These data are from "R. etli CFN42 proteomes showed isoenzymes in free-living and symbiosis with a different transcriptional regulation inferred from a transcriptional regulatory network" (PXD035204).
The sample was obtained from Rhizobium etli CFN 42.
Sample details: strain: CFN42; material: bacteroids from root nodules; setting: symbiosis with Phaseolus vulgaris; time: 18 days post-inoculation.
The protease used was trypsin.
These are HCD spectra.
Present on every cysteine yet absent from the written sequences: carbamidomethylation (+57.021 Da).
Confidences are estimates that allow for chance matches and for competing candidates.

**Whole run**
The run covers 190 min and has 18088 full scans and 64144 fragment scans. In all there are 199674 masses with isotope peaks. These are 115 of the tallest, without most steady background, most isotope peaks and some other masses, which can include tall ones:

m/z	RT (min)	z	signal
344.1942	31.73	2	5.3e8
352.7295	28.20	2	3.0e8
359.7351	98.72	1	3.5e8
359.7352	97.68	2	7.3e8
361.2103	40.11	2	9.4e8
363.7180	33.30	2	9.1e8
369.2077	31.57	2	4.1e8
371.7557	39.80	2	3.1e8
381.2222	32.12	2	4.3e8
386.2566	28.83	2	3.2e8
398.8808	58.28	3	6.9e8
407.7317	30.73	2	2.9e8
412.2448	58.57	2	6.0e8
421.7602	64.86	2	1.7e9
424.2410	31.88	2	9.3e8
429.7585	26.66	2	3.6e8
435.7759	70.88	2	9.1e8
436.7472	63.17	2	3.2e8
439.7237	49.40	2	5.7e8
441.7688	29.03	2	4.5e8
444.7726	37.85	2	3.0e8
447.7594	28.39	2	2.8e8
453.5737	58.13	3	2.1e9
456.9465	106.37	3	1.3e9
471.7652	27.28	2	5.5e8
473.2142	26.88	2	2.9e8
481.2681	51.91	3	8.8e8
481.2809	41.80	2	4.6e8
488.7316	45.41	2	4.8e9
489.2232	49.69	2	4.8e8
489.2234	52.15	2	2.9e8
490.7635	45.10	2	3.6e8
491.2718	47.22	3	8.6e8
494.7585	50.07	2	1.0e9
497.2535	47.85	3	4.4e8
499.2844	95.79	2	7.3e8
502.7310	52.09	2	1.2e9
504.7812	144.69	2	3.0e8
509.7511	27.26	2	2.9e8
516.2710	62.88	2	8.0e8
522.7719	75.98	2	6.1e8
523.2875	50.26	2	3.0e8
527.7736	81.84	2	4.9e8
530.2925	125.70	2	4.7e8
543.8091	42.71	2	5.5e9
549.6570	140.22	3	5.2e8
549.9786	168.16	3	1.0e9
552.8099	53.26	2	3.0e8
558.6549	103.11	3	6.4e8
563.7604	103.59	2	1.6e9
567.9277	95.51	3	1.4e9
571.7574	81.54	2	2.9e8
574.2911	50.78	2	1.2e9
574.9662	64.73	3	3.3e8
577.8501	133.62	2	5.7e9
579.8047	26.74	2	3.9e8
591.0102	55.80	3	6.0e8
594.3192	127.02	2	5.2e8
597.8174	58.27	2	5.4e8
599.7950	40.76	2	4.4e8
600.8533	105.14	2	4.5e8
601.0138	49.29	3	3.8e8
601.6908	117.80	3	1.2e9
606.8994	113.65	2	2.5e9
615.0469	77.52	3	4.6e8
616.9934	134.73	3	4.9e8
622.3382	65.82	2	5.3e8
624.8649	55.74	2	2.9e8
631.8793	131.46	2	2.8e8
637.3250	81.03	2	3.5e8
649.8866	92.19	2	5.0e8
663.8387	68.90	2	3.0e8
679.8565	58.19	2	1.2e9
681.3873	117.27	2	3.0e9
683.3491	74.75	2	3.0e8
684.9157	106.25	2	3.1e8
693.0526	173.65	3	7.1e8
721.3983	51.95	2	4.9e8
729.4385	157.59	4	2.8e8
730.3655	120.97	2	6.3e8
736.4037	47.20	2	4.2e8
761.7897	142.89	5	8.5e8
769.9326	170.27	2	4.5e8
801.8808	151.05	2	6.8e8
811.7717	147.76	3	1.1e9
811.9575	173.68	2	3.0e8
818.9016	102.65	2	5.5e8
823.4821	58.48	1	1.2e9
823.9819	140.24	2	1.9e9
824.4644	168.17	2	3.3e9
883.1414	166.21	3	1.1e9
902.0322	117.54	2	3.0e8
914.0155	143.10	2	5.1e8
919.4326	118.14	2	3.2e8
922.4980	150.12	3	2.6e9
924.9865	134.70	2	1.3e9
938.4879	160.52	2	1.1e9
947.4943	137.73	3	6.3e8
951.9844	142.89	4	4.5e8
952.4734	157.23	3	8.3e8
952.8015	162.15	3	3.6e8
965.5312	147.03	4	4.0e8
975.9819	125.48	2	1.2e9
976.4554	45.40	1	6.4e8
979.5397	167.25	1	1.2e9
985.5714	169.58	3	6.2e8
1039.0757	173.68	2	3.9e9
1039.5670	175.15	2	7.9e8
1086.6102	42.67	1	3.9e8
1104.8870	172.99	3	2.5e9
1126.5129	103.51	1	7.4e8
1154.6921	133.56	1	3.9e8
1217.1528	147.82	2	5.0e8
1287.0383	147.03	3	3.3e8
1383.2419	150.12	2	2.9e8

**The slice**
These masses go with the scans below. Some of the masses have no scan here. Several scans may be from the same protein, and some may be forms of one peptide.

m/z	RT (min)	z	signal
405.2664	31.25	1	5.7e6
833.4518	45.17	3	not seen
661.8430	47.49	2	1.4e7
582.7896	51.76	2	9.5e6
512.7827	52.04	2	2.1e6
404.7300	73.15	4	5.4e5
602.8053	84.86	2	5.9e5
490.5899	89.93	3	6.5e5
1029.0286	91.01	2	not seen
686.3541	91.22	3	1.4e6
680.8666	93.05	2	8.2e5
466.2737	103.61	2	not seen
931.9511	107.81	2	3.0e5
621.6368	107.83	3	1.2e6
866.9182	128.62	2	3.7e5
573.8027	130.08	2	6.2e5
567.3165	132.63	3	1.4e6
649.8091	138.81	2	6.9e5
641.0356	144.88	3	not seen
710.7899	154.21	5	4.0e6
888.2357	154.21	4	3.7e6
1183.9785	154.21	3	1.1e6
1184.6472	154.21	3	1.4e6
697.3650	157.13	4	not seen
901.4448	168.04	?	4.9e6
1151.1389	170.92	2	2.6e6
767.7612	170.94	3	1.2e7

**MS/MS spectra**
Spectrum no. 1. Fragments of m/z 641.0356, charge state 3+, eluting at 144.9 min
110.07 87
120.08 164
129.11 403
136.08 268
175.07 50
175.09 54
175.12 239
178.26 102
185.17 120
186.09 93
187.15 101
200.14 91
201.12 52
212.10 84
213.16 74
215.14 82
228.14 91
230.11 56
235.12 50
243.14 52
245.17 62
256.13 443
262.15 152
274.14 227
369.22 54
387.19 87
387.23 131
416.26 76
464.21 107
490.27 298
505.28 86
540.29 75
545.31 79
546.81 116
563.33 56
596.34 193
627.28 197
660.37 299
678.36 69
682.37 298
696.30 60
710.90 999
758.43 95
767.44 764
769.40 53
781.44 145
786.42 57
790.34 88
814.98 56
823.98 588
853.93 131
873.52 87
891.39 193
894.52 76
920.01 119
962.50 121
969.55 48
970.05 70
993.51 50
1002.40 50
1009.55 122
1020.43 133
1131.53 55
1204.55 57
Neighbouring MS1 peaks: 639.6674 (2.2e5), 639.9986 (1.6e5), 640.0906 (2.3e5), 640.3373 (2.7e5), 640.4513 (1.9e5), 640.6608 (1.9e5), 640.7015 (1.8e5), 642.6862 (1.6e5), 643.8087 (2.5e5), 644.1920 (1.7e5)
Annotated peaks: {"175.12": "y1 +R", "540.29": "y5", "490.27": "y8^2 +PWR", "546.81": "y9^2 +I", "596.34": "y10^2 +V", "660.37": "y11^2 +Q", "710.90": "y12^2 +T", "767.44": "y13^2 +L", "823.98": "y14^2 +L", "873.52": "y15^2 +V", "175.07": "b2 +SS", "274.14": "b3 +V", "387.23": "b4 +L", "962.50": "y8-17", "758.43": "y13-18^2", "814.98": "y14-18^2", "256.13": "b3-18", "369.22": "b4-18", "185.17": "int VL-28", "187.15": "int LT-28", "200.14": "int QV-28", "212.10": "int TQ-18", "213.16": "int VL", "215.14": "int LT", "228.14": "int QV", "230.11": "int TQ"}
Proposed peptide: SSVLLTQVIPWRPPGNR with an M+1 precursor (confidence 99%)
Source protein: Type-4 uracil-DNA glycosylase (RHE_CH01302, Q2KAM9)

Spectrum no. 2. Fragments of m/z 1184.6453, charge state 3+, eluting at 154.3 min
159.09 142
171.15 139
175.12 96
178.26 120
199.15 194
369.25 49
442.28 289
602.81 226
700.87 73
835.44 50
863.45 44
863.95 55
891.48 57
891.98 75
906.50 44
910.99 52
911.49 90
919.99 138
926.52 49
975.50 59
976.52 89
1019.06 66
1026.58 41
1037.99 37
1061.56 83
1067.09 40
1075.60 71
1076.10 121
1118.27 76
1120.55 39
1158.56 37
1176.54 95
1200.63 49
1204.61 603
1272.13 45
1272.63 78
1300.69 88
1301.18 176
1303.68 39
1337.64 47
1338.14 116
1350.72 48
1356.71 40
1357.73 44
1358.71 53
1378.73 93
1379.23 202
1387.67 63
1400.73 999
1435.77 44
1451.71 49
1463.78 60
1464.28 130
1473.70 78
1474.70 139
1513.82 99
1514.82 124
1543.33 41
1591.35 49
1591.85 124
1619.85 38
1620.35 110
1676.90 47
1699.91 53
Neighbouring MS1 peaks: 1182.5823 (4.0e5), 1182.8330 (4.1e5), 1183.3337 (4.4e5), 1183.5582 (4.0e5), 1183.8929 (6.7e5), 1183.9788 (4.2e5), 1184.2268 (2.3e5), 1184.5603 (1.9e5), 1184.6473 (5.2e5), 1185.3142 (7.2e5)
Annotated peaks: {"175.12": "y1 +R", "442.28": "y4 +LGP", "1204.61": "y12", "602.81": "y12^2", "1303.68": "y13 +V", "1400.73": "y14 +P", "700.87": "y14^2", "1513.82": "y15 +I", "1699.91": "y16 +W", "1300.69": "y25^2", "1378.73": "y27^2 +GV", "1463.78": "y29^2 +GL", "1591.35": "y32^2 +PGT", "1619.85": "y33^2 +G", "199.15": "b2 +VV", "369.25": "b4 +LG", "1019.06": "b21^2", "1075.60": "b22^2 +I", "1067.09": "b22-17^2", "171.15": "a2", "159.09": "imm. W", "1076.10": "b22^2 iso1", "1301.18": "y25^2 iso1", "1379.23": "y27^2 iso1", "1464.28": "y29^2 iso1", "1514.82": "y15 iso1", "1591.85": "y32^2 iso1", "1620.35": "y33^2 iso1"}
Proposed peptide: VVLGPGTGLGVGGLVHAQHTWIPVPGEGGHIDLGPR with an M+2 precursor (confidence 65%); VVLGPGTGLGVGGLVHAQ[Deamidated]HTWIPVPGEGGHIDLGPR with an M+1 precursor (confidence 25%)
Either deamidation, or the instrument picked a heavier isotope.
Source protein: Glucokinase (glk, Q2KDT9)

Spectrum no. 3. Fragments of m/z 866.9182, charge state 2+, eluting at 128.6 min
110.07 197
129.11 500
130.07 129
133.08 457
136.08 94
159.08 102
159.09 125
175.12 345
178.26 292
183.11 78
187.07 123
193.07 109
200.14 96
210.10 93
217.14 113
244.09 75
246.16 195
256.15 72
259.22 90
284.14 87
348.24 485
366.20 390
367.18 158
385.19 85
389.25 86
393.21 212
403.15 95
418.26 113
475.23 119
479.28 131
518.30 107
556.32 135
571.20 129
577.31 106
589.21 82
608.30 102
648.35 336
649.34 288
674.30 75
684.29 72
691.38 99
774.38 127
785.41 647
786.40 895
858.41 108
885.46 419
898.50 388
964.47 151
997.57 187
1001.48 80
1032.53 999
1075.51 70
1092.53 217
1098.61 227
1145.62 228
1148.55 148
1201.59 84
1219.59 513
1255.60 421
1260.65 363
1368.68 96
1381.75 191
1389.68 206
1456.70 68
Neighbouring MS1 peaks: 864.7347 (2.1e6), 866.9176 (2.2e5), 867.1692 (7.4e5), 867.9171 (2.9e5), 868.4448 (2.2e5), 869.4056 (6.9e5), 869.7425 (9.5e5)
Annotated peaks: none made
Proposed peptide: no peptide assigned

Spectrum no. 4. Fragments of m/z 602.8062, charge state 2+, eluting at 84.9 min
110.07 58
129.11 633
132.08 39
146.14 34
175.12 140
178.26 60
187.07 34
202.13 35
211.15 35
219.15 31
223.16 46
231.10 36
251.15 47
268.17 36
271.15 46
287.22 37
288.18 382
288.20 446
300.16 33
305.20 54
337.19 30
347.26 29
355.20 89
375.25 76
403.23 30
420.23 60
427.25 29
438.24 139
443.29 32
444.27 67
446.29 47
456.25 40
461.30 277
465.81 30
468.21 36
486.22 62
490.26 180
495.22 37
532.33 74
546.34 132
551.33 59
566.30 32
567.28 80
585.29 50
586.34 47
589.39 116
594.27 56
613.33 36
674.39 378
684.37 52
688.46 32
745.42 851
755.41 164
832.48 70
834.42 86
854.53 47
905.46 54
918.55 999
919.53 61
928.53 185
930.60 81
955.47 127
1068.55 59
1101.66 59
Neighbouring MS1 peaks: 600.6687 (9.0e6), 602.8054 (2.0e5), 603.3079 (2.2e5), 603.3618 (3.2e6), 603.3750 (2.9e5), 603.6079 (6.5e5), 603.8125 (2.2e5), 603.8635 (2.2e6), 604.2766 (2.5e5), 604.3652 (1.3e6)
Annotated peaks: {"175.12": "y1 +R", "403.23": "y3 +VE", "834.42": "y7", "905.46": "y8 +A", "187.07": "b2 +GE", "300.16": "b3 +L"}
Proposed peptide: GELASAICVER (confidence 90%)
Source protein: Hypothetical conserved protein (RHE_CH01272, Q2KAQ9)

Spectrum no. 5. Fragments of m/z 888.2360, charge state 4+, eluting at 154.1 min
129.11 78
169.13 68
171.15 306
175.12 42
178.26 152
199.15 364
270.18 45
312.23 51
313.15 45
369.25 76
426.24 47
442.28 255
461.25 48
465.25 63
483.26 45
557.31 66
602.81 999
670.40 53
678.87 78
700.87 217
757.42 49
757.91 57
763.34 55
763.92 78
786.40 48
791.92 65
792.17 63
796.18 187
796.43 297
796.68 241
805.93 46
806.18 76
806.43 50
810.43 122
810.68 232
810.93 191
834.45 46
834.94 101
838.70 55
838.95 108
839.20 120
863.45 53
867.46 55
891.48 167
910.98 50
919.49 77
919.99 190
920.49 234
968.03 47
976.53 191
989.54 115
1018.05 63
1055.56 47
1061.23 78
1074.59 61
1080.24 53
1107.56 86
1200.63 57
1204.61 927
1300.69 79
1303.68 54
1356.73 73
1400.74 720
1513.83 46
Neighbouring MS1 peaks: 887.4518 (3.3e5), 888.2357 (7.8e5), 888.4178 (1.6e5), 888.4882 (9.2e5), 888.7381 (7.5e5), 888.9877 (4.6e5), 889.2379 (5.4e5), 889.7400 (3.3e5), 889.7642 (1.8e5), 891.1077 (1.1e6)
Annotated peaks: {"175.12": "y1 +R", "442.28": "y4 +LGP", "557.31": "y5 +D", "670.40": "y6 +I", "461.25": "y9^2 +GGH", "1107.56": "y11 +GE", "1204.61": "y12 +P", "602.81": "y12^2", "1303.68": "y13 +V", "1400.74": "y14 +P", "700.87": "y14^2", "1513.83": "y15 +I", "757.42": "y15^2", "1300.69": "y25^2", "867.46": "y25^3", "919.49": "y27^3 +GV", "1061.23": "y32^3", "1080.24": "y33^3 +G", "810.43": "y33^4", "838.70": "y34^4 +L", "199.15": "b2 +VV", "312.23": "b3 +L", "369.25": "b4 +G", "1074.59": "b33^3", "171.15": "a2", "270.18": "int VLG", "313.15": "int GPGT", "426.24": "int PGTGL", "483.26": "int PGTGLG", "757.91": "y15^2 iso1", "810.68": "y33^4 iso1", "810.93": "y33^4 iso2", "838.95": "y34^4 iso1", "839.20": "y34^4 iso2"}
Proposed peptide: VVLGPGTGLGVGGLVHAQHTWIPVPGEGGHIDLGPR (confidence 90%)
Source protein: Glucokinase (glk, Q2KDT9)

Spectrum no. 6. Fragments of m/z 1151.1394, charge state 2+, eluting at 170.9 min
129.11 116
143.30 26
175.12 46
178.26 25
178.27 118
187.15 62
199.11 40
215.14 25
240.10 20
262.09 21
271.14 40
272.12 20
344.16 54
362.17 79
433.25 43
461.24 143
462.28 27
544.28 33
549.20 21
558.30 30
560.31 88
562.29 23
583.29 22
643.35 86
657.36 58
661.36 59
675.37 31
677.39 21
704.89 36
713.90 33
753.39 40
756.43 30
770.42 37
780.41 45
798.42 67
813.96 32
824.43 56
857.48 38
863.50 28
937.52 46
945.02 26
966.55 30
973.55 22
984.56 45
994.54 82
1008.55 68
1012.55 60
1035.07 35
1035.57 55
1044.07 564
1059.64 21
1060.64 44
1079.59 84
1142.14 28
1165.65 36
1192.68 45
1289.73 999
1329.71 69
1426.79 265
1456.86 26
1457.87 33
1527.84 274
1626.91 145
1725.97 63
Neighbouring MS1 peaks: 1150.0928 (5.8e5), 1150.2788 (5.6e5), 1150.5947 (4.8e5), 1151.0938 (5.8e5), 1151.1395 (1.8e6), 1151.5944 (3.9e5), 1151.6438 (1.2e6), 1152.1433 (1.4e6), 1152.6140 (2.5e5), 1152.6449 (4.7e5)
Annotated peaks: {"175.12": "y1 +R", "583.29": "y5", "753.39": "y7 +GL", "824.43": "y8 +A", "937.52": "y9 +L", "1008.55": "y10 +A", "1079.59": "y11 +A", "1192.68": "y12 +L", "1289.73": "y13 +P", "1426.79": "y14 +H", "713.90": "y14^2", "1527.84": "y15 +T", "1626.91": "y16 +V", "813.96": "y16^2", "1725.97": "y17 +V", "863.50": "y17^2", "945.02": "y18^2 +Y", "1044.07": "y20^2 +PT", "215.14": "b2 +TI", "675.37": "b6", "1012.55": "b9 +VTH", "704.89": "y14-18^2", "1035.07": "y20-18^2", "1035.57": "y20-17^2", "558.30": "b5-18", "657.36": "b6-18", "756.43": "b7-18", "857.48": "b8-18", "994.54": "b9-18", "187.15": "a2", "984.56": "a9", "1142.14": "parent-18^2", "199.11": "int PT", "344.16": "int PTY-18", "362.17": "int PTY", "461.24": "int PTYV", "560.31": "int PTYVV", "661.36": "int PTYVVT"}
Proposed peptide: TIPTYVVTHPLAALAGLSSYAR (confidence 99%)
Source protein: Glucokinase (glk, Q2KDT9)

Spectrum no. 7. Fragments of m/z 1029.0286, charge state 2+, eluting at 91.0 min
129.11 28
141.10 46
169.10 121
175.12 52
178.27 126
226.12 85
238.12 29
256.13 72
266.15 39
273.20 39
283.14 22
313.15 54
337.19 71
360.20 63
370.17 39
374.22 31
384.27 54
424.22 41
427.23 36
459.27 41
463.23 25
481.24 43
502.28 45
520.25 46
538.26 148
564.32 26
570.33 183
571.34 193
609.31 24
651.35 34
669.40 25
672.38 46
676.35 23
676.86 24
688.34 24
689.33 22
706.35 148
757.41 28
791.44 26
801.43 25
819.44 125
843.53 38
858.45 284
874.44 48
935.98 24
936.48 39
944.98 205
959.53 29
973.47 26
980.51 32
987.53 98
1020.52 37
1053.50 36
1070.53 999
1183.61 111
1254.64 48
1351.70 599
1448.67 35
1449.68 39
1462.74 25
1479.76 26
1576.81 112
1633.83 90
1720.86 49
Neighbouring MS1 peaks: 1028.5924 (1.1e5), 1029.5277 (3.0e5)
Annotated peaks: {"175.12": "y1 +R", "374.22": "y3 +QA", "502.28": "y4 +Q", "672.38": "y6 +AV", "801.43": "y7 +E", "858.45": "y8 +G", "973.47": "y9 +D", "1070.53": "y10 +P", "1183.61": "y11 +I", "1254.64": "y12 +A", "1351.70": "y13 +P", "676.35": "y13^2", "1479.76": "y14 +Q", "1576.81": "y15 +P", "1633.83": "y16 +G", "1720.86": "y17 +S", "944.98": "y19^2 +PA", "980.51": "y20^2 +A", "169.10": "b2 +PA", "266.15": "b3 +P", "337.19": "b4 +A", "424.22": "b5 +S", "481.24": "b6 +G", "706.35": "b8 +PQ", "874.44": "b10 +PA", "987.53": "b11 +I", "1053.50": "y10-17", "1462.74": "y14-17", "935.98": "y19-18^2", "936.48": "y19-17^2", "463.23": "b6-18", "688.34": "b8-18", "689.33": "b8-17", "141.10": "a2", "959.53": "a11", "1020.52": "parent-17^2", "226.12": "int PQ", "238.12": "int PAS-18", "256.13": "int PAS", "283.14": "int GPQ", "313.15": "int PASG", "370.17": "int SGPQ", "427.23": "int AVQQ", "538.26": "int PASGPQ", "676.86": "y13^2 iso1"}
Proposed peptide: PAPASGPQPAIPDGEAVQQAR (confidence 99%)
Source protein: Type-4 uracil-DNA glycosylase (RHE_CH01302, Q2KAM9)

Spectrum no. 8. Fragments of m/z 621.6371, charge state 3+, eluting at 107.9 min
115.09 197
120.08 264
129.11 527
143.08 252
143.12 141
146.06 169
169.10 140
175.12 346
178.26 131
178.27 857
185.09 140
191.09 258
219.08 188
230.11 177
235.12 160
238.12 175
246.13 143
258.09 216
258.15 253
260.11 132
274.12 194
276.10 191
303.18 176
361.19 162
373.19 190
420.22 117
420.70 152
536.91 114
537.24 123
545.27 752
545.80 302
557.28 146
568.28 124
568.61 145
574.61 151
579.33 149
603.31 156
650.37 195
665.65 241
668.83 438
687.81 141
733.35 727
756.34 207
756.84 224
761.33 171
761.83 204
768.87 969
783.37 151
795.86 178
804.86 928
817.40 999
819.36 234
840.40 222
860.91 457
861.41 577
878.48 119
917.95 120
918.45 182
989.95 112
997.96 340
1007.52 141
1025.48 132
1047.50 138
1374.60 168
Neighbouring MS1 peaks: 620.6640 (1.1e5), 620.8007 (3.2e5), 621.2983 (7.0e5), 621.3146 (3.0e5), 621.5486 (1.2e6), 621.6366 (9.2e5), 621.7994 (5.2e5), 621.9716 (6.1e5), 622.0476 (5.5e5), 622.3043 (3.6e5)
Annotated peaks: {"175.12": "y1 +R", "545.80": "y8^2", "603.31": "y9^2 +D", "668.83": "y10^2 +M", "733.35": "y11^2 +E", "768.87": "y12^2 +A", "817.40": "y13^2 +P", "545.27": "y13^3", "860.91": "y14^2 +S", "143.08": "b2 +AA", "230.11": "b3 +S", "115.09": "a2", "120.08": "imm. F", "861.41": "y14^2 iso1"}
Proposed peptide: AASPAEMDICRPFIER (confidence 99%)
Source protein: Type-4 uracil-DNA glycosylase (RHE_CH01302, Q2KAM9)
Probable second peptide in the scan: MSGLVCLLPHGYEGQGPEHSSAR (4+, m/z 621.30): b2 219.08, b3 276.10, y4 420.22, y5 557.28, y7 783.37, y8 840.40, y10 1025.48, y13 1374.60

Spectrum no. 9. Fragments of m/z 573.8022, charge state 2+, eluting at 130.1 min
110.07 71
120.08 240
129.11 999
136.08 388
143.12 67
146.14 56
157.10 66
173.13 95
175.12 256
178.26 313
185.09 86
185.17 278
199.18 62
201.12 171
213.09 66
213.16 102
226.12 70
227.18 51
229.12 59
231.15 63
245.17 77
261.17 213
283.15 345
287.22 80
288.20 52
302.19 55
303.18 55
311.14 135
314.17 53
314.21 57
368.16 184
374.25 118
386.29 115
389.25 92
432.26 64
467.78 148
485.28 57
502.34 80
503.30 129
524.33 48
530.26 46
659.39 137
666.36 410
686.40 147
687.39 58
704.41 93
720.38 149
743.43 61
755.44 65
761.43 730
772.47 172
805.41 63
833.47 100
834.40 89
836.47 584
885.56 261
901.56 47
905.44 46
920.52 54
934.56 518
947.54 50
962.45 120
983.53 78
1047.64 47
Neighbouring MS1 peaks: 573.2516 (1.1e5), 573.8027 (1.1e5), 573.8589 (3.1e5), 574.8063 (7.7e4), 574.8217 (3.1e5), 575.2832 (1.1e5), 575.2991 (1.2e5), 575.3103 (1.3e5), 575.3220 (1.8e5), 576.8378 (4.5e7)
Annotated peaks: {"175.12": "y1 +R", "432.26": "y4 +LSG", "503.30": "y5 +A", "666.36": "y6 +Y", "836.47": "y8 +GI", "983.53": "y9 +F", "311.14": "b2 +YF", "368.16": "b3 +G", "485.28": "y5-18", "761.43": "y7-18", "283.15": "a2", "120.08": "imm. F", "136.08": "imm. Y"}
Proposed peptide: YFGIYALSGR (confidence 99%)
Source protein: Major facilitator superfamily protein (NXC12_CH04270, A0AAN1BJJ4)

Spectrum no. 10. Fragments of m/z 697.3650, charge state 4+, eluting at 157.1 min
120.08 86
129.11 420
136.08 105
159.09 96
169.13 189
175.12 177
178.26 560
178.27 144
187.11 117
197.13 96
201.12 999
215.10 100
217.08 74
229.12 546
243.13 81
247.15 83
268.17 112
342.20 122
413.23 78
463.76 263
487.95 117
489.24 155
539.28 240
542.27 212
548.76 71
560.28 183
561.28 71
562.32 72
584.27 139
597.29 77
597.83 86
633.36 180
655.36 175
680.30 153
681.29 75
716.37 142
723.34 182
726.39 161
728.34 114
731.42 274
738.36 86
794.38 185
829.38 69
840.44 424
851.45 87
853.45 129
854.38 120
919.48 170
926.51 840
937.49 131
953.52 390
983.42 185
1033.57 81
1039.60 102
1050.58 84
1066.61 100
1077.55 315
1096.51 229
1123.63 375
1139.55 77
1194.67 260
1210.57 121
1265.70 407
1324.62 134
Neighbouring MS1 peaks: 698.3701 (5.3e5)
Annotated peaks: {"175.12": "y1 +R", "413.23": "y3 +TH", "542.27": "y4 +E", "655.36": "y5 +I", "726.39": "y6 +A", "840.44": "y7 +N", "953.52": "y8 +L", "1066.61": "y9 +L", "1123.63": "y10 +G", "562.32": "y10^2", "1194.67": "y11 +A", "597.83": "y11^2", "1265.70": "y12 +A", "633.36": "y12^2", "731.42": "y14^2 +PV", "487.95": "y14^3", "229.12": "b2 +DL", "342.20": "b3 +L", "1210.57": "b13", "1324.62": "b14 +N", "597.29": "b6-18", "201.12": "a2", "169.13": "int PV-28", "197.13": "int PV", "243.13": "int LE", "268.17": "int PVA"}
Proposed peptide: DLLEGSAHGSTAANPVAAGLLNAIETHR with an M+1 precursor (confidence 99%)
Source protein: Phytoene synthase protein (crtB, Q2K959)

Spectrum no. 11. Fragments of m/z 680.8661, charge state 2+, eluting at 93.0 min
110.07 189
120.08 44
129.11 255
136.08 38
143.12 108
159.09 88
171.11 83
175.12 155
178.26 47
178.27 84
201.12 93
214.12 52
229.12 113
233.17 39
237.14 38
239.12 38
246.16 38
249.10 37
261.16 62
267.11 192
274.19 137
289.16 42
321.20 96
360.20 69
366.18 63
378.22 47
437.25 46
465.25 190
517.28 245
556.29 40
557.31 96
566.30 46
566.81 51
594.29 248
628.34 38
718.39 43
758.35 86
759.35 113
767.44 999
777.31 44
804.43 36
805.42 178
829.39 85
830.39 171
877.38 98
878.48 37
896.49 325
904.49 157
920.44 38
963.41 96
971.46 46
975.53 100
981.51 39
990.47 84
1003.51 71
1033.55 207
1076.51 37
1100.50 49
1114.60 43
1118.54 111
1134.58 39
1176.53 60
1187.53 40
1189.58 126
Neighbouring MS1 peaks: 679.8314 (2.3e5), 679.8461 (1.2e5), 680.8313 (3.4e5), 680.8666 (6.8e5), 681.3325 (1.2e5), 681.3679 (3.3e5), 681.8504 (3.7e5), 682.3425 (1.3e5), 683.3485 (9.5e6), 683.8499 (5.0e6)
Annotated peaks: {"175.12": "y1 +R", "274.19": "y2 +V", "557.31": "y5 +PGE", "767.44": "y7 +PL", "896.49": "y8 +E", "1033.55": "y9 +H", "517.28": "y9^2", "566.81": "y10^2 +V", "229.12": "b2 +DL", "465.25": "b4 +VH", "594.29": "b5 +E", "804.43": "b7 +PL", "878.48": "y8-18", "1114.60": "y10-18", "201.12": "a2", "437.25": "a4", "566.30": "a5", "237.14": "int VH", "239.12": "int HE-28", "249.10": "int HE-18", "267.11": "int HE", "366.18": "int VHE", "110.07": "imm. H"}
Proposed peptide: DLVHEPLPGEVR (confidence 99%)
Source protein: Phytoene synthase protein (crtB, Q2K959)

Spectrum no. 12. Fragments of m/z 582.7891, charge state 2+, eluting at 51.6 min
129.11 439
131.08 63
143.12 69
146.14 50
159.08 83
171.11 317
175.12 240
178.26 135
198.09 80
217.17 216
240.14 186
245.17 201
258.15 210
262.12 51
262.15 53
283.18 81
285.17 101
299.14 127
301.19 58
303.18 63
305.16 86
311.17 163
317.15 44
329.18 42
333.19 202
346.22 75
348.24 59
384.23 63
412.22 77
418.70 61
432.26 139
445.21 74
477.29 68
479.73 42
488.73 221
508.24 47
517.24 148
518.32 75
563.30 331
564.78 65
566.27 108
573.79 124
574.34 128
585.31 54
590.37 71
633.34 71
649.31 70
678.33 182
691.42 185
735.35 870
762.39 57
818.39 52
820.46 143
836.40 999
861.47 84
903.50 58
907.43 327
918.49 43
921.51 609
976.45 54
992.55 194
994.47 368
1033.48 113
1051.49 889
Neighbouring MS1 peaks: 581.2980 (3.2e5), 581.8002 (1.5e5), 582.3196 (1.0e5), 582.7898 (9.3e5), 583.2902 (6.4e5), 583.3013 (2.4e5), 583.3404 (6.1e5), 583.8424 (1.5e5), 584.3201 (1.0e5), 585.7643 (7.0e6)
Annotated peaks: {"175.12": "y1 +R", "262.15": "y2 +S", "333.19": "y3 +A", "432.26": "y4 +V", "563.30": "y5 +M", "678.33": "y6 +D", "735.35": "y7 +G", "836.40": "y8 +T", "418.70": "y8^2", "907.43": "y9 +A", "994.47": "y10 +S", "1051.49": "y11 +G", "171.11": "b2 +IG", "258.15": "b3 +S", "329.18": "b4 +A", "818.39": "y8-18", "445.21": "y9-18^2", "976.45": "y10-18", "488.73": "y10-18^2", "1033.48": "y11-18", "517.24": "y11-18^2", "240.14": "b3-18", "311.17": "b4-18", "412.22": "b5-18", "143.12": "a2", "301.19": "a4", "573.79": "parent-18^2", "131.08": "int SA-28", "159.08": "int SA", "317.15": "int GSAT"}
Proposed peptide: IGSATGDMVASR (confidence 99%)
Source protein: Glucokinase (glk, Q2KDT9)

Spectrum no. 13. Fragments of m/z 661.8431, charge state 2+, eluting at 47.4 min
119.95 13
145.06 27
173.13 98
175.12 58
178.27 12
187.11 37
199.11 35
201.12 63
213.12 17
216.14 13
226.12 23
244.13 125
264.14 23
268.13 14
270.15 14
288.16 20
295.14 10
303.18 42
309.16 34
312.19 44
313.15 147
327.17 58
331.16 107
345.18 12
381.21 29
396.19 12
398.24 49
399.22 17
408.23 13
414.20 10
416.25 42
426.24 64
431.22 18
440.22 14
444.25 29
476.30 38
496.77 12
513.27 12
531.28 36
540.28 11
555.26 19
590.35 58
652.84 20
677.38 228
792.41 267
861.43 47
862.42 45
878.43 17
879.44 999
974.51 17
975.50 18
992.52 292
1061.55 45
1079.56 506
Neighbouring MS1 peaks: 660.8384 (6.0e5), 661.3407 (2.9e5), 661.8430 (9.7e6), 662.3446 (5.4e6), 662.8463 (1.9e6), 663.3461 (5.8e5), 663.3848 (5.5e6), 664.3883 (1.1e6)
Annotated peaks: none made
Proposed peptide: unknown

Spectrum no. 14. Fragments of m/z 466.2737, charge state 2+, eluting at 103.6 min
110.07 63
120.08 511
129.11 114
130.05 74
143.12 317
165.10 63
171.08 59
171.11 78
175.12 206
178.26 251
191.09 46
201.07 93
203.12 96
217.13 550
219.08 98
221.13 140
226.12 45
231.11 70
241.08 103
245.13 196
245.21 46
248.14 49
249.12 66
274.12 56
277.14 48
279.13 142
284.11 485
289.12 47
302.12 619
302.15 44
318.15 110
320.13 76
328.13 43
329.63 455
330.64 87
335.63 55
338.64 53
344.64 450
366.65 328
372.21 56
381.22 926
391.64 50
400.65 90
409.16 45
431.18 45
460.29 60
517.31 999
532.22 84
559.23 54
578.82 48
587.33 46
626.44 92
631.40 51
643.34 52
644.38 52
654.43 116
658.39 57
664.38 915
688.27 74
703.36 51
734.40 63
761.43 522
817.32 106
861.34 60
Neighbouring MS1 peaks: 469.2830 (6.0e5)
Annotated peaks: {"175.12": "y1 +R", "460.29": "y4 +TAI", "517.31": "y5 +G", "664.38": "y6 +F", "761.43": "y7 +P", "381.22": "y7^2", "171.11": "b2 +GL", "372.21": "y7-18^2", "143.12": "a2", "217.13": "int PF-28", "245.13": "int PF", "302.15": "int PFG", "120.08": "imm. F"}
Proposed peptide: GLPFGTAIR (confidence 99%)
Source protein: Major facilitator superfamily protein (NXC12_CH04270, A0AAN1BJJ4)

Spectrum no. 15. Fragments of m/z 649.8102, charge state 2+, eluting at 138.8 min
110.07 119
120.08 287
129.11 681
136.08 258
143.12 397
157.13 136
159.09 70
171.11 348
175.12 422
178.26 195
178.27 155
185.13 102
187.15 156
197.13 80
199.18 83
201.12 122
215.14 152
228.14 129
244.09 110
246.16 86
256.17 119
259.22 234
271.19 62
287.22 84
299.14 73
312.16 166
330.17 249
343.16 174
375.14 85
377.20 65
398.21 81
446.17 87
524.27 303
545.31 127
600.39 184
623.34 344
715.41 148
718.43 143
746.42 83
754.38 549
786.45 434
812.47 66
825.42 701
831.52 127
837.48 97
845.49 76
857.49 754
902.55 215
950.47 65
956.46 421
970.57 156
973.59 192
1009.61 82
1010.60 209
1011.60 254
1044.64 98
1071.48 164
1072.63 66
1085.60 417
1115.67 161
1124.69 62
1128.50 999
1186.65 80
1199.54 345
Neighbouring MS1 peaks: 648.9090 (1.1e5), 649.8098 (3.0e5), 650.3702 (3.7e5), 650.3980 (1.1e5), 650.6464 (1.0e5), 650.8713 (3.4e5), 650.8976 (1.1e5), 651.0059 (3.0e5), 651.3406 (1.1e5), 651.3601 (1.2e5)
Annotated peaks: {"175.12": "y1 +R", "246.16": "y2 +A", "377.20": "y3 +M", "524.27": "y4 +F", "623.34": "y5 +V", "754.38": "y6 +M", "825.42": "y7 +A", "956.46": "y8 +M", "1071.48": "y9 +D", "1128.50": "y10 +G", "1199.54": "y11 +A", "171.11": "b2 +VA", "228.14": "b3 +G", "343.16": "b4 +D", "143.12": "a2", "244.09": "int AGD", "375.14": "int AGDM", "120.08": "imm. F"}
Proposed peptide: VAGDMAMVFMAR (confidence 99%)
Source protein: Glucokinase (glk, Q2KDT9)
Probable second peptide in the scan: LTDIAADIQALR (2+, m/z 650.37): b2 215.14, b3 330.17, y5 600.39, y6 715.41, y7 786.45, y8 857.49, y9 970.57, y10 1085.60, y11 1186.65

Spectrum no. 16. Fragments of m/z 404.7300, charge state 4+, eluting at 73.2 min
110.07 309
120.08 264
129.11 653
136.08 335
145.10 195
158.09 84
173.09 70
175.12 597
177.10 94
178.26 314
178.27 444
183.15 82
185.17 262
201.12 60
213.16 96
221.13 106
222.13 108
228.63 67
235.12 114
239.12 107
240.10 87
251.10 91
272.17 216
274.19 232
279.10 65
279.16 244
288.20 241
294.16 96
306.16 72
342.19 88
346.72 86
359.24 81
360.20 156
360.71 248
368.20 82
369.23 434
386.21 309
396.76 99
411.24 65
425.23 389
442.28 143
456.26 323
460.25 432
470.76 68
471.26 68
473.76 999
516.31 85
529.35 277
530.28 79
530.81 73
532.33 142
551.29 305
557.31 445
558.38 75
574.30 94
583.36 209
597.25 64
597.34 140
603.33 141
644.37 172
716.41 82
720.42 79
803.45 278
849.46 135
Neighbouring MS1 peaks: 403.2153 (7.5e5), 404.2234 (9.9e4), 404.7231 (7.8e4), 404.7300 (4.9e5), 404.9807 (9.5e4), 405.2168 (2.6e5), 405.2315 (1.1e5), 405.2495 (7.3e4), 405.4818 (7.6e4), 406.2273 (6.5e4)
Compared with scan 11, this peptide measures about 255.17 Da heavier. Shared peaks include scan 11's y1, y2 and y5. Shifted by that mass: that scan's b4 to 720.42 (b6 here), b5 to 849.46 (b7 here).
Annotated peaks: {"175.12": "y1 +R", "274.19": "y2 +V", "460.25": "y4 +GE", "557.31": "y5 +P", "279.16": "y5^2", "583.36": "b5", "720.42": "b6 +H", "360.71": "b6^2", "849.46": "b7 +E", "425.23": "b7^2", "473.76": "b8^2 +P", "158.09": "y1-17", "177.10": "b3-18^2", "110.07": "imm. H"}
Proposed peptide: VRDLVHEPLPGEVR (confidence 99%)
Source protein: Phytoene synthase protein (crtB, Q2K959)

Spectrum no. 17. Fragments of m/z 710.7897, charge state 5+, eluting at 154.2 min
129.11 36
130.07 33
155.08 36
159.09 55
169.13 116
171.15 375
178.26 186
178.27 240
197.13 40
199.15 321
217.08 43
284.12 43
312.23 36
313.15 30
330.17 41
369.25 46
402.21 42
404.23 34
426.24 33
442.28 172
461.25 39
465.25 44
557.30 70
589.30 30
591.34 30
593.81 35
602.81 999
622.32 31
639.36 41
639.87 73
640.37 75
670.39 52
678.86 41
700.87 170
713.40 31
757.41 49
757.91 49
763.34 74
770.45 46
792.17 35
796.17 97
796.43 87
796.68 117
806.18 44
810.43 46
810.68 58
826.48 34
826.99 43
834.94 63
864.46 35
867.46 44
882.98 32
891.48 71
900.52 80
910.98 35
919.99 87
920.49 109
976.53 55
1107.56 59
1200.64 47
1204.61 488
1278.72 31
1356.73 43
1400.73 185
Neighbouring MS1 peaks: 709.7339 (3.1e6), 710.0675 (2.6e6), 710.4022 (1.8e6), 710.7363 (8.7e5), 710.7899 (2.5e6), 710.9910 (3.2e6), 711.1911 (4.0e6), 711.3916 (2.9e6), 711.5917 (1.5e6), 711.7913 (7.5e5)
Same neutral mass as scan 5, in a different charge state and at about the same time. Shared peaks include that scan's y9^2, y11, y12, y12^2, y14, y14^2, y15^2 and y25^3.
Annotated peaks: {"442.28": "y4", "557.30": "y5 +D", "670.39": "y6 +I", "404.23": "y7^2 +H", "461.25": "y9^2 +GG", "1107.56": "y11 +GE", "1204.61": "y12 +P", "602.81": "y12^2", "402.21": "y12^3", "1400.73": "y14 +PV", "700.87": "y14^2", "757.41": "y15^2 +I", "867.46": "y25^3", "199.15": "b2 +VV", "312.23": "b3 +L", "369.25": "b4 +G", "593.81": "y12-18^2", "171.15": "a2", "155.08": "int GP", "169.13": "int PV-28", "197.13": "int PV", "284.12": "int PGE", "313.15": "int GPGT", "426.24": "int PGTGL", "159.09": "imm. W", "757.91": "y15^2 iso1"}
Proposed peptide: VVLGPGTGLGVGGLVHAQHTWIPVPGEGGHIDLGPR (confidence 90%)
Source protein: Glucokinase (glk, Q2KDT9)

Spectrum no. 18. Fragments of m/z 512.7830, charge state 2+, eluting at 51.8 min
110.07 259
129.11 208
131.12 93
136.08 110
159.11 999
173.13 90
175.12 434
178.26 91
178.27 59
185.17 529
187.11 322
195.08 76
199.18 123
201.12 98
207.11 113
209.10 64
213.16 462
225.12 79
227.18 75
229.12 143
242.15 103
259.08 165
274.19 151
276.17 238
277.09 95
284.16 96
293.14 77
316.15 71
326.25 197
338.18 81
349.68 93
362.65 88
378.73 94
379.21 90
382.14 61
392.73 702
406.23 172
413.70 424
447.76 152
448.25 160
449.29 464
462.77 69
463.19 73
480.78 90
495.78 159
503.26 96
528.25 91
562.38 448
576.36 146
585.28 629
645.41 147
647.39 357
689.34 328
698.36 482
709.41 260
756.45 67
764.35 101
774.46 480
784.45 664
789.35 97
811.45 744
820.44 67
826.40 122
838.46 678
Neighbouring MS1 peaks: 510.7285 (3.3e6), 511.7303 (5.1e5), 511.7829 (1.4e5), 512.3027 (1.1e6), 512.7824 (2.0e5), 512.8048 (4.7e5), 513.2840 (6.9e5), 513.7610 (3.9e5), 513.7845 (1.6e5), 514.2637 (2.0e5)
Annotated peaks: none made
Proposed peptide: none found
Part of the spectrum fits: VILIGHTDR (2+, m/z 512.30): y1 175.12, b2 213.16, b3 326.25, y4 528.25, y5 585.28, y6 698.36, y7 811.45

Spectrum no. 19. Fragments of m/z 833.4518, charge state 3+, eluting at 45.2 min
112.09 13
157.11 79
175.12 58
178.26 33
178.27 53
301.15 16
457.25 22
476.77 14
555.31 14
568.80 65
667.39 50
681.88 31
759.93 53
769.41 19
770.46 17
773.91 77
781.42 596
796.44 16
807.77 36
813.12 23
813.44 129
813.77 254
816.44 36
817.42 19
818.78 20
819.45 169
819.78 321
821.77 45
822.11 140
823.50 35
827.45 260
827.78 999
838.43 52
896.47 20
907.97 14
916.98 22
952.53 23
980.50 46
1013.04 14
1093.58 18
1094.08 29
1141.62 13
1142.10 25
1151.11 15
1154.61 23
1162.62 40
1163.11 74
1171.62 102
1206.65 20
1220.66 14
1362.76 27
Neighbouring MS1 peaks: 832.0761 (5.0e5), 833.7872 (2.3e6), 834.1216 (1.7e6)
Annotated peaks: {"175.12": "y1 +R", "457.25": "y4 +PGQ", "667.39": "y6 +PL", "823.50": "y7 +R", "952.53": "y8 +E", "476.77": "y8^2", "1362.76": "y12", "681.88": "y12^2", "759.93": "y13^2 +R", "1171.62": "y21^2", "781.42": "y21^3", "980.50": "b9", "568.80": "b10^2 +R", "773.91": "b14^2", "838.43": "b15^2 +E", "1162.62": "b21^2", "157.11": "y1-18", "1163.11": "y21-17^2", "907.97": "b16-17^2", "1013.04": "b18-17^2", "827.45": "parent-18^3", "827.78": "parent-17^3", "112.09": "imm. R-17"}
Proposed peptide: RPAAQAQQERPIAEERPLPGQR (confidence 90%)
Source protein: Type-4 uracil-DNA glycosylase (RHE_CH01302, Q2KAM9)

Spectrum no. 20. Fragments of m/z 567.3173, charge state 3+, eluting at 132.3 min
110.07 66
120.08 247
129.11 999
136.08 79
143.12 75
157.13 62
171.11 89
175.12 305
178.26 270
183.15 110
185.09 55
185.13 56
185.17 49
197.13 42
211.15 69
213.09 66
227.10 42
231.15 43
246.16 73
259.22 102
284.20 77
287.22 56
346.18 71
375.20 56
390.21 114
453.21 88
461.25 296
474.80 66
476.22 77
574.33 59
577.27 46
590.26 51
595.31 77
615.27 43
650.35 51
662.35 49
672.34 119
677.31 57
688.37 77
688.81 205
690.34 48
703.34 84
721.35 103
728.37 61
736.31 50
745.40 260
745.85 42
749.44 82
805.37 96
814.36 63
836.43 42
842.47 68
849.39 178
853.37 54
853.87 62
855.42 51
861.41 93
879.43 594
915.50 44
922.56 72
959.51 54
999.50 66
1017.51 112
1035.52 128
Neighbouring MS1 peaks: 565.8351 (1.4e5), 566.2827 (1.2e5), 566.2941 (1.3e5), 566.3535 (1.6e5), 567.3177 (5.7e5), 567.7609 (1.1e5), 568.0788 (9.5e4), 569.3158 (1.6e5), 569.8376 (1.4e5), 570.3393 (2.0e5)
Annotated peaks: {"175.12": "y1 +R", "390.21": "y3 +SQ", "461.25": "y4 +A", "574.33": "y5 +I", "688.37": "y6 +N", "745.40": "y7 +G", "915.50": "y9 +GI", "171.11": "b2 +VA", "284.20": "b3 +L", "842.47": "b9", "728.37": "y7-17", "143.12": "a2"}
Proposed peptide: VALLSAETGIGNIASQR (confidence 99%)
Source protein: Acetyltransferase protein (RHE_CH00294, Q2KDH0)

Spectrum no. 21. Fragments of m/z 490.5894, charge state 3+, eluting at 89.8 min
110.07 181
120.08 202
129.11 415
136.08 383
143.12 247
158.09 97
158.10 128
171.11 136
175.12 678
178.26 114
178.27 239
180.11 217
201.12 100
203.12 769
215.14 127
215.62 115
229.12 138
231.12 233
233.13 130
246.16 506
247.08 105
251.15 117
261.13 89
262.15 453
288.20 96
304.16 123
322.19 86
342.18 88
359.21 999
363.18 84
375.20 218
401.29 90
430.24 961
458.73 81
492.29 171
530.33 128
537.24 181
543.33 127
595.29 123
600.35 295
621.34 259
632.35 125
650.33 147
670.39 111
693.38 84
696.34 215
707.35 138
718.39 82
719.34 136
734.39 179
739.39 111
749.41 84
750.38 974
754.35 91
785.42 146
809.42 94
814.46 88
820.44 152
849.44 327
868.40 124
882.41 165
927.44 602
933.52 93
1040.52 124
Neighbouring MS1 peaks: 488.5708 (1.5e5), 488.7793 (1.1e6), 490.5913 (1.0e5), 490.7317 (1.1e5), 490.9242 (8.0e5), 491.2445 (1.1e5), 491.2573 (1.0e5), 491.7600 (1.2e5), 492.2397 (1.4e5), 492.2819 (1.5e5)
Annotated peaks: {"175.12": "y1 +R", "262.15": "y2 +S", "359.21": "y3 +P", "180.11": "y3^2", "430.24": "y4 +A", "215.62": "y4^2", "543.33": "y5 +I", "600.35": "y6 +G", "820.44": "y8 +GY", "933.52": "y9 +I", "537.24": "b5", "650.33": "b6 +I", "707.35": "b7 +G", "927.44": "b9 +YG", "1040.52": "b10 +I", "158.09": "y1-17", "342.18": "y3-17", "143.12": "int IG-28", "171.11": "int IG", "251.15": "int IH", "110.07": "imm. H", "136.08": "imm. Y"}
Proposed peptide: DGNIHIGYGIAPSR (confidence 99%)
Source protein: Acetyltransferase protein (RHE_CH00294, Q2KDH0)

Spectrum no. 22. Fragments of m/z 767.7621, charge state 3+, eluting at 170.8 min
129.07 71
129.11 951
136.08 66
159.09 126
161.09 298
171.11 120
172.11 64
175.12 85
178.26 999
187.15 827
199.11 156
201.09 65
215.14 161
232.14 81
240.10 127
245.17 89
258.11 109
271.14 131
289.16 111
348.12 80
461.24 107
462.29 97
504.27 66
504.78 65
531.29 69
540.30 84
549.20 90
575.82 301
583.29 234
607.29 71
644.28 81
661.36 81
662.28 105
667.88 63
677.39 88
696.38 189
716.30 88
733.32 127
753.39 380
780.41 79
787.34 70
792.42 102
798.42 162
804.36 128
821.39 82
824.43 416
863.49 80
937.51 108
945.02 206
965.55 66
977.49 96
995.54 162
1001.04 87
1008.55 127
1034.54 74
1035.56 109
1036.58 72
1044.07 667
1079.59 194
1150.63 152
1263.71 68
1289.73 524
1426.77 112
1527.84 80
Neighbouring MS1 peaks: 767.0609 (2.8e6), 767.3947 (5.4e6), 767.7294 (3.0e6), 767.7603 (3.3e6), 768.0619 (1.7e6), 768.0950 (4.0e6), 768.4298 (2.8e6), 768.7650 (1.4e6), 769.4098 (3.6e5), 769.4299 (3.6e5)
Same neutral mass as scan 6, at another charge and at about the same time. Shared peaks include scan 6's y10, y11, y13, y14, y15, y17^2, y18^2 and y20^2.
Annotated peaks: {"175.12": "y1 +R", "583.29": "y5", "696.38": "y6 +L", "753.39": "y7 +G", "824.43": "y8 +A", "937.51": "y9 +L", "1008.55": "y10 +A", "504.78": "y10^2", "1079.59": "y11 +A", "540.30": "y11^2", "1289.73": "y13 +PL", "1426.77": "y14 +H", "1527.84": "y15 +T", "863.49": "y17^2 +VV", "945.02": "y18^2 +Y", "995.54": "y19^2 +T", "1044.07": "y20^2 +P", "215.14": "b2 +TI", "531.29": "y11-18^2", "1035.56": "y20-17^2", "187.15": "a2", "129.07": "int AG", "171.11": "int GL", "199.11": "int PT", "461.24": "int PTYV", "661.36": "int PTYVVT", "136.08": "imm. Y"}
Proposed peptide: TIPTYVVTHPLAALAGLSSYAR (confidence 99%)
Source protein: Glucokinase (glk, Q2KDT9)

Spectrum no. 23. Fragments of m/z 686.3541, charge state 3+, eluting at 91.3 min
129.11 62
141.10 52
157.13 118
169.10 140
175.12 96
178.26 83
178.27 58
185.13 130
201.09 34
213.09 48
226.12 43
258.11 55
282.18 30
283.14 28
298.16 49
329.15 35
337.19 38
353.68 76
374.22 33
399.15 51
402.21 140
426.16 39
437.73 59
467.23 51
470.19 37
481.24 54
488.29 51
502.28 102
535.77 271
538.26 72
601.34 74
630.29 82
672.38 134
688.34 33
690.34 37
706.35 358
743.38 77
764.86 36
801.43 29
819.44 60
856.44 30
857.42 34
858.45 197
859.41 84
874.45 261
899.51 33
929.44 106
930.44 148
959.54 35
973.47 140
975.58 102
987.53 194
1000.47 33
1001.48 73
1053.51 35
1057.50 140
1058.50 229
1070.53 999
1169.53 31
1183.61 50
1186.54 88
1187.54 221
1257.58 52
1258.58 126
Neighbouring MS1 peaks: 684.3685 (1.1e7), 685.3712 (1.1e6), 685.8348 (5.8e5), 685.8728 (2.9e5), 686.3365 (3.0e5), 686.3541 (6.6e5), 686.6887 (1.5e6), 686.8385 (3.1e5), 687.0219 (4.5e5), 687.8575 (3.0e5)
Same neutral mass as scan 7, in a different charge state and at about the same time. Shared peaks include scan 7's y3, y4, y6, y7, y8, y9, y10 and y11.
Annotated peaks: {"175.12": "y1 +R", "374.22": "y3 +QA", "502.28": "y4 +Q", "601.34": "y5 +V", "672.38": "y6 +A", "801.43": "y7 +E", "858.45": "y8 +G", "973.47": "y9 +D", "1070.53": "y10 +P", "535.77": "y10^2", "1183.61": "y11 +I", "169.10": "b2 +PA", "337.19": "b4 +PA", "481.24": "b6 +SG", "706.35": "b8 +PQ", "874.45": "b10 +PA", "987.53": "b11 +I", "1053.51": "y10-17", "688.34": "b8-18", "856.44": "b10-18", "857.42": "b10-17", "141.10": "a2", "959.54": "a11", "157.13": "int AI-28", "185.13": "int AI", "201.09": "int EA", "213.09": "int PD", "226.12": "int PQ", "258.11": "int GEA", "282.18": "int PAI", "283.14": "int GPQ", "399.15": "int PDGE", "470.19": "int PDGEA", "538.26": "int PASGPQ"}
Proposed peptide: PAPASGPQPAIPDGEAVQQAR (confidence 99%)
Source protein: Type-4 uracil-DNA glycosylase (RHE_CH01302, Q2KAM9)

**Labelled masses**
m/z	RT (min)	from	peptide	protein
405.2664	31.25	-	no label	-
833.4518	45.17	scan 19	RPAAQAQQERPIAEERPLPGQR	Type-4 uracil-DNA glycosylase (Q2KAM9)
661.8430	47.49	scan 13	no label	-
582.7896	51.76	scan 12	IGSATGDMVASR	glk
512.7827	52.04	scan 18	no label	-
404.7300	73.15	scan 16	VRDLVHEPLPGEVR	crtB
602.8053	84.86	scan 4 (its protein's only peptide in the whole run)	GELASAICVER	Hypothetical conserved protein (Q2KAQ9) (rests on one peptide)
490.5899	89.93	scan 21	DGNIHIGYGIAPSR	Acetyltransferase protein (Q2KDH0)
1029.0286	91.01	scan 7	PAPASGPQPAIPDGEAVQQAR	Type-4 uracil-DNA glycosylase (Q2KAM9)
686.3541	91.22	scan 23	PAPASGPQPAIPDGEAVQQAR	Type-4 uracil-DNA glycosylase (Q2KAM9)
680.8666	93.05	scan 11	DLVHEPLPGEVR	crtB
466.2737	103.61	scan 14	GLPFGTAIR	Major facilitator superfamily protein (A0AAN1BJJ4)
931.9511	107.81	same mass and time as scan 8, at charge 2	AASPAEMDICRPFIER	Type-4 uracil-DNA glycosylase (Q2KAM9)
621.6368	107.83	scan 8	AASPAEMDICRPFIER	Type-4 uracil-DNA glycosylase (Q2KAM9)
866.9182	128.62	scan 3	no label	-
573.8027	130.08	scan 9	YFGIYALSGR	Major facilitator superfamily protein (A0AAN1BJJ4)
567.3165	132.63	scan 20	VALLSAETGIGNIASQR	Acetyltransferase protein (Q2KDH0)
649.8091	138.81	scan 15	VAGDMAMVFMAR	glk
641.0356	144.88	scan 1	SSVLLTQVIPWRPPGNR with an M+1 precursor	Type-4 uracil-DNA glycosylase (Q2KAM9)
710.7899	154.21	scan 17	VVLGPGTGLGVGGLVHAQHTWIPVPGEGGHIDLGPR	glk
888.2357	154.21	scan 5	VVLGPGTGLGVGGLVHAQHTWIPVPGEGGHIDLGPR	glk
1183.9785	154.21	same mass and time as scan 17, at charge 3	VVLGPGTGLGVGGLVHAQHTWIPVPGEGGHIDLGPR	glk
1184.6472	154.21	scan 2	VVLGPGTGLGVGGLVHAQHTWIPVPGEGGHIDLGPR with an M+2 precursor (uncertain)	glk
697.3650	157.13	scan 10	DLLEGSAHGSTAANPVAAGLLNAIETHR with an M+1 precursor	crtB
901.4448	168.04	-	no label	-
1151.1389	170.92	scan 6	TIPTYVVTHPLAALAGLSSYAR	glk
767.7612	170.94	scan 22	TIPTYVVTHPLAALAGLSSYAR	glk

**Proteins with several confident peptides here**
- Scans 1, 7, 8, 19 and 23: 4 peptides of Type-4 uracil-DNA glycosylase (RHE_CH01302, Q2KAM9). These scans cover residues 47-68, 80-100 and 180-212 of its 297 residues.
- Scans 2, 5, 6, 12, 15, 17 and 22: 4 peptides of Glucokinase (glk, Q2KDT9). These scans cover residues 130-177, 255-266 and 304-325 of its 341 residues.
- Scans 9 and 14: 2 peptides of Major facilitator superfamily protein (NXC12_CH04270, A0AAN1BJJ4). These scans cover residues 231-239 and 405-414 of its 462 residues.
- Scans 10, 11 and 16: 3 peptides of Phytoene synthase protein (crtB, Q2K959). These scans cover residues 48-61 and 67-94 of its 281 residues.
- Scans 20 and 21: 2 peptides of Acetyltransferase protein (RHE_CH00294, Q2KDH0). These scans cover residues 75-88 and 111-127 of its 156 residues.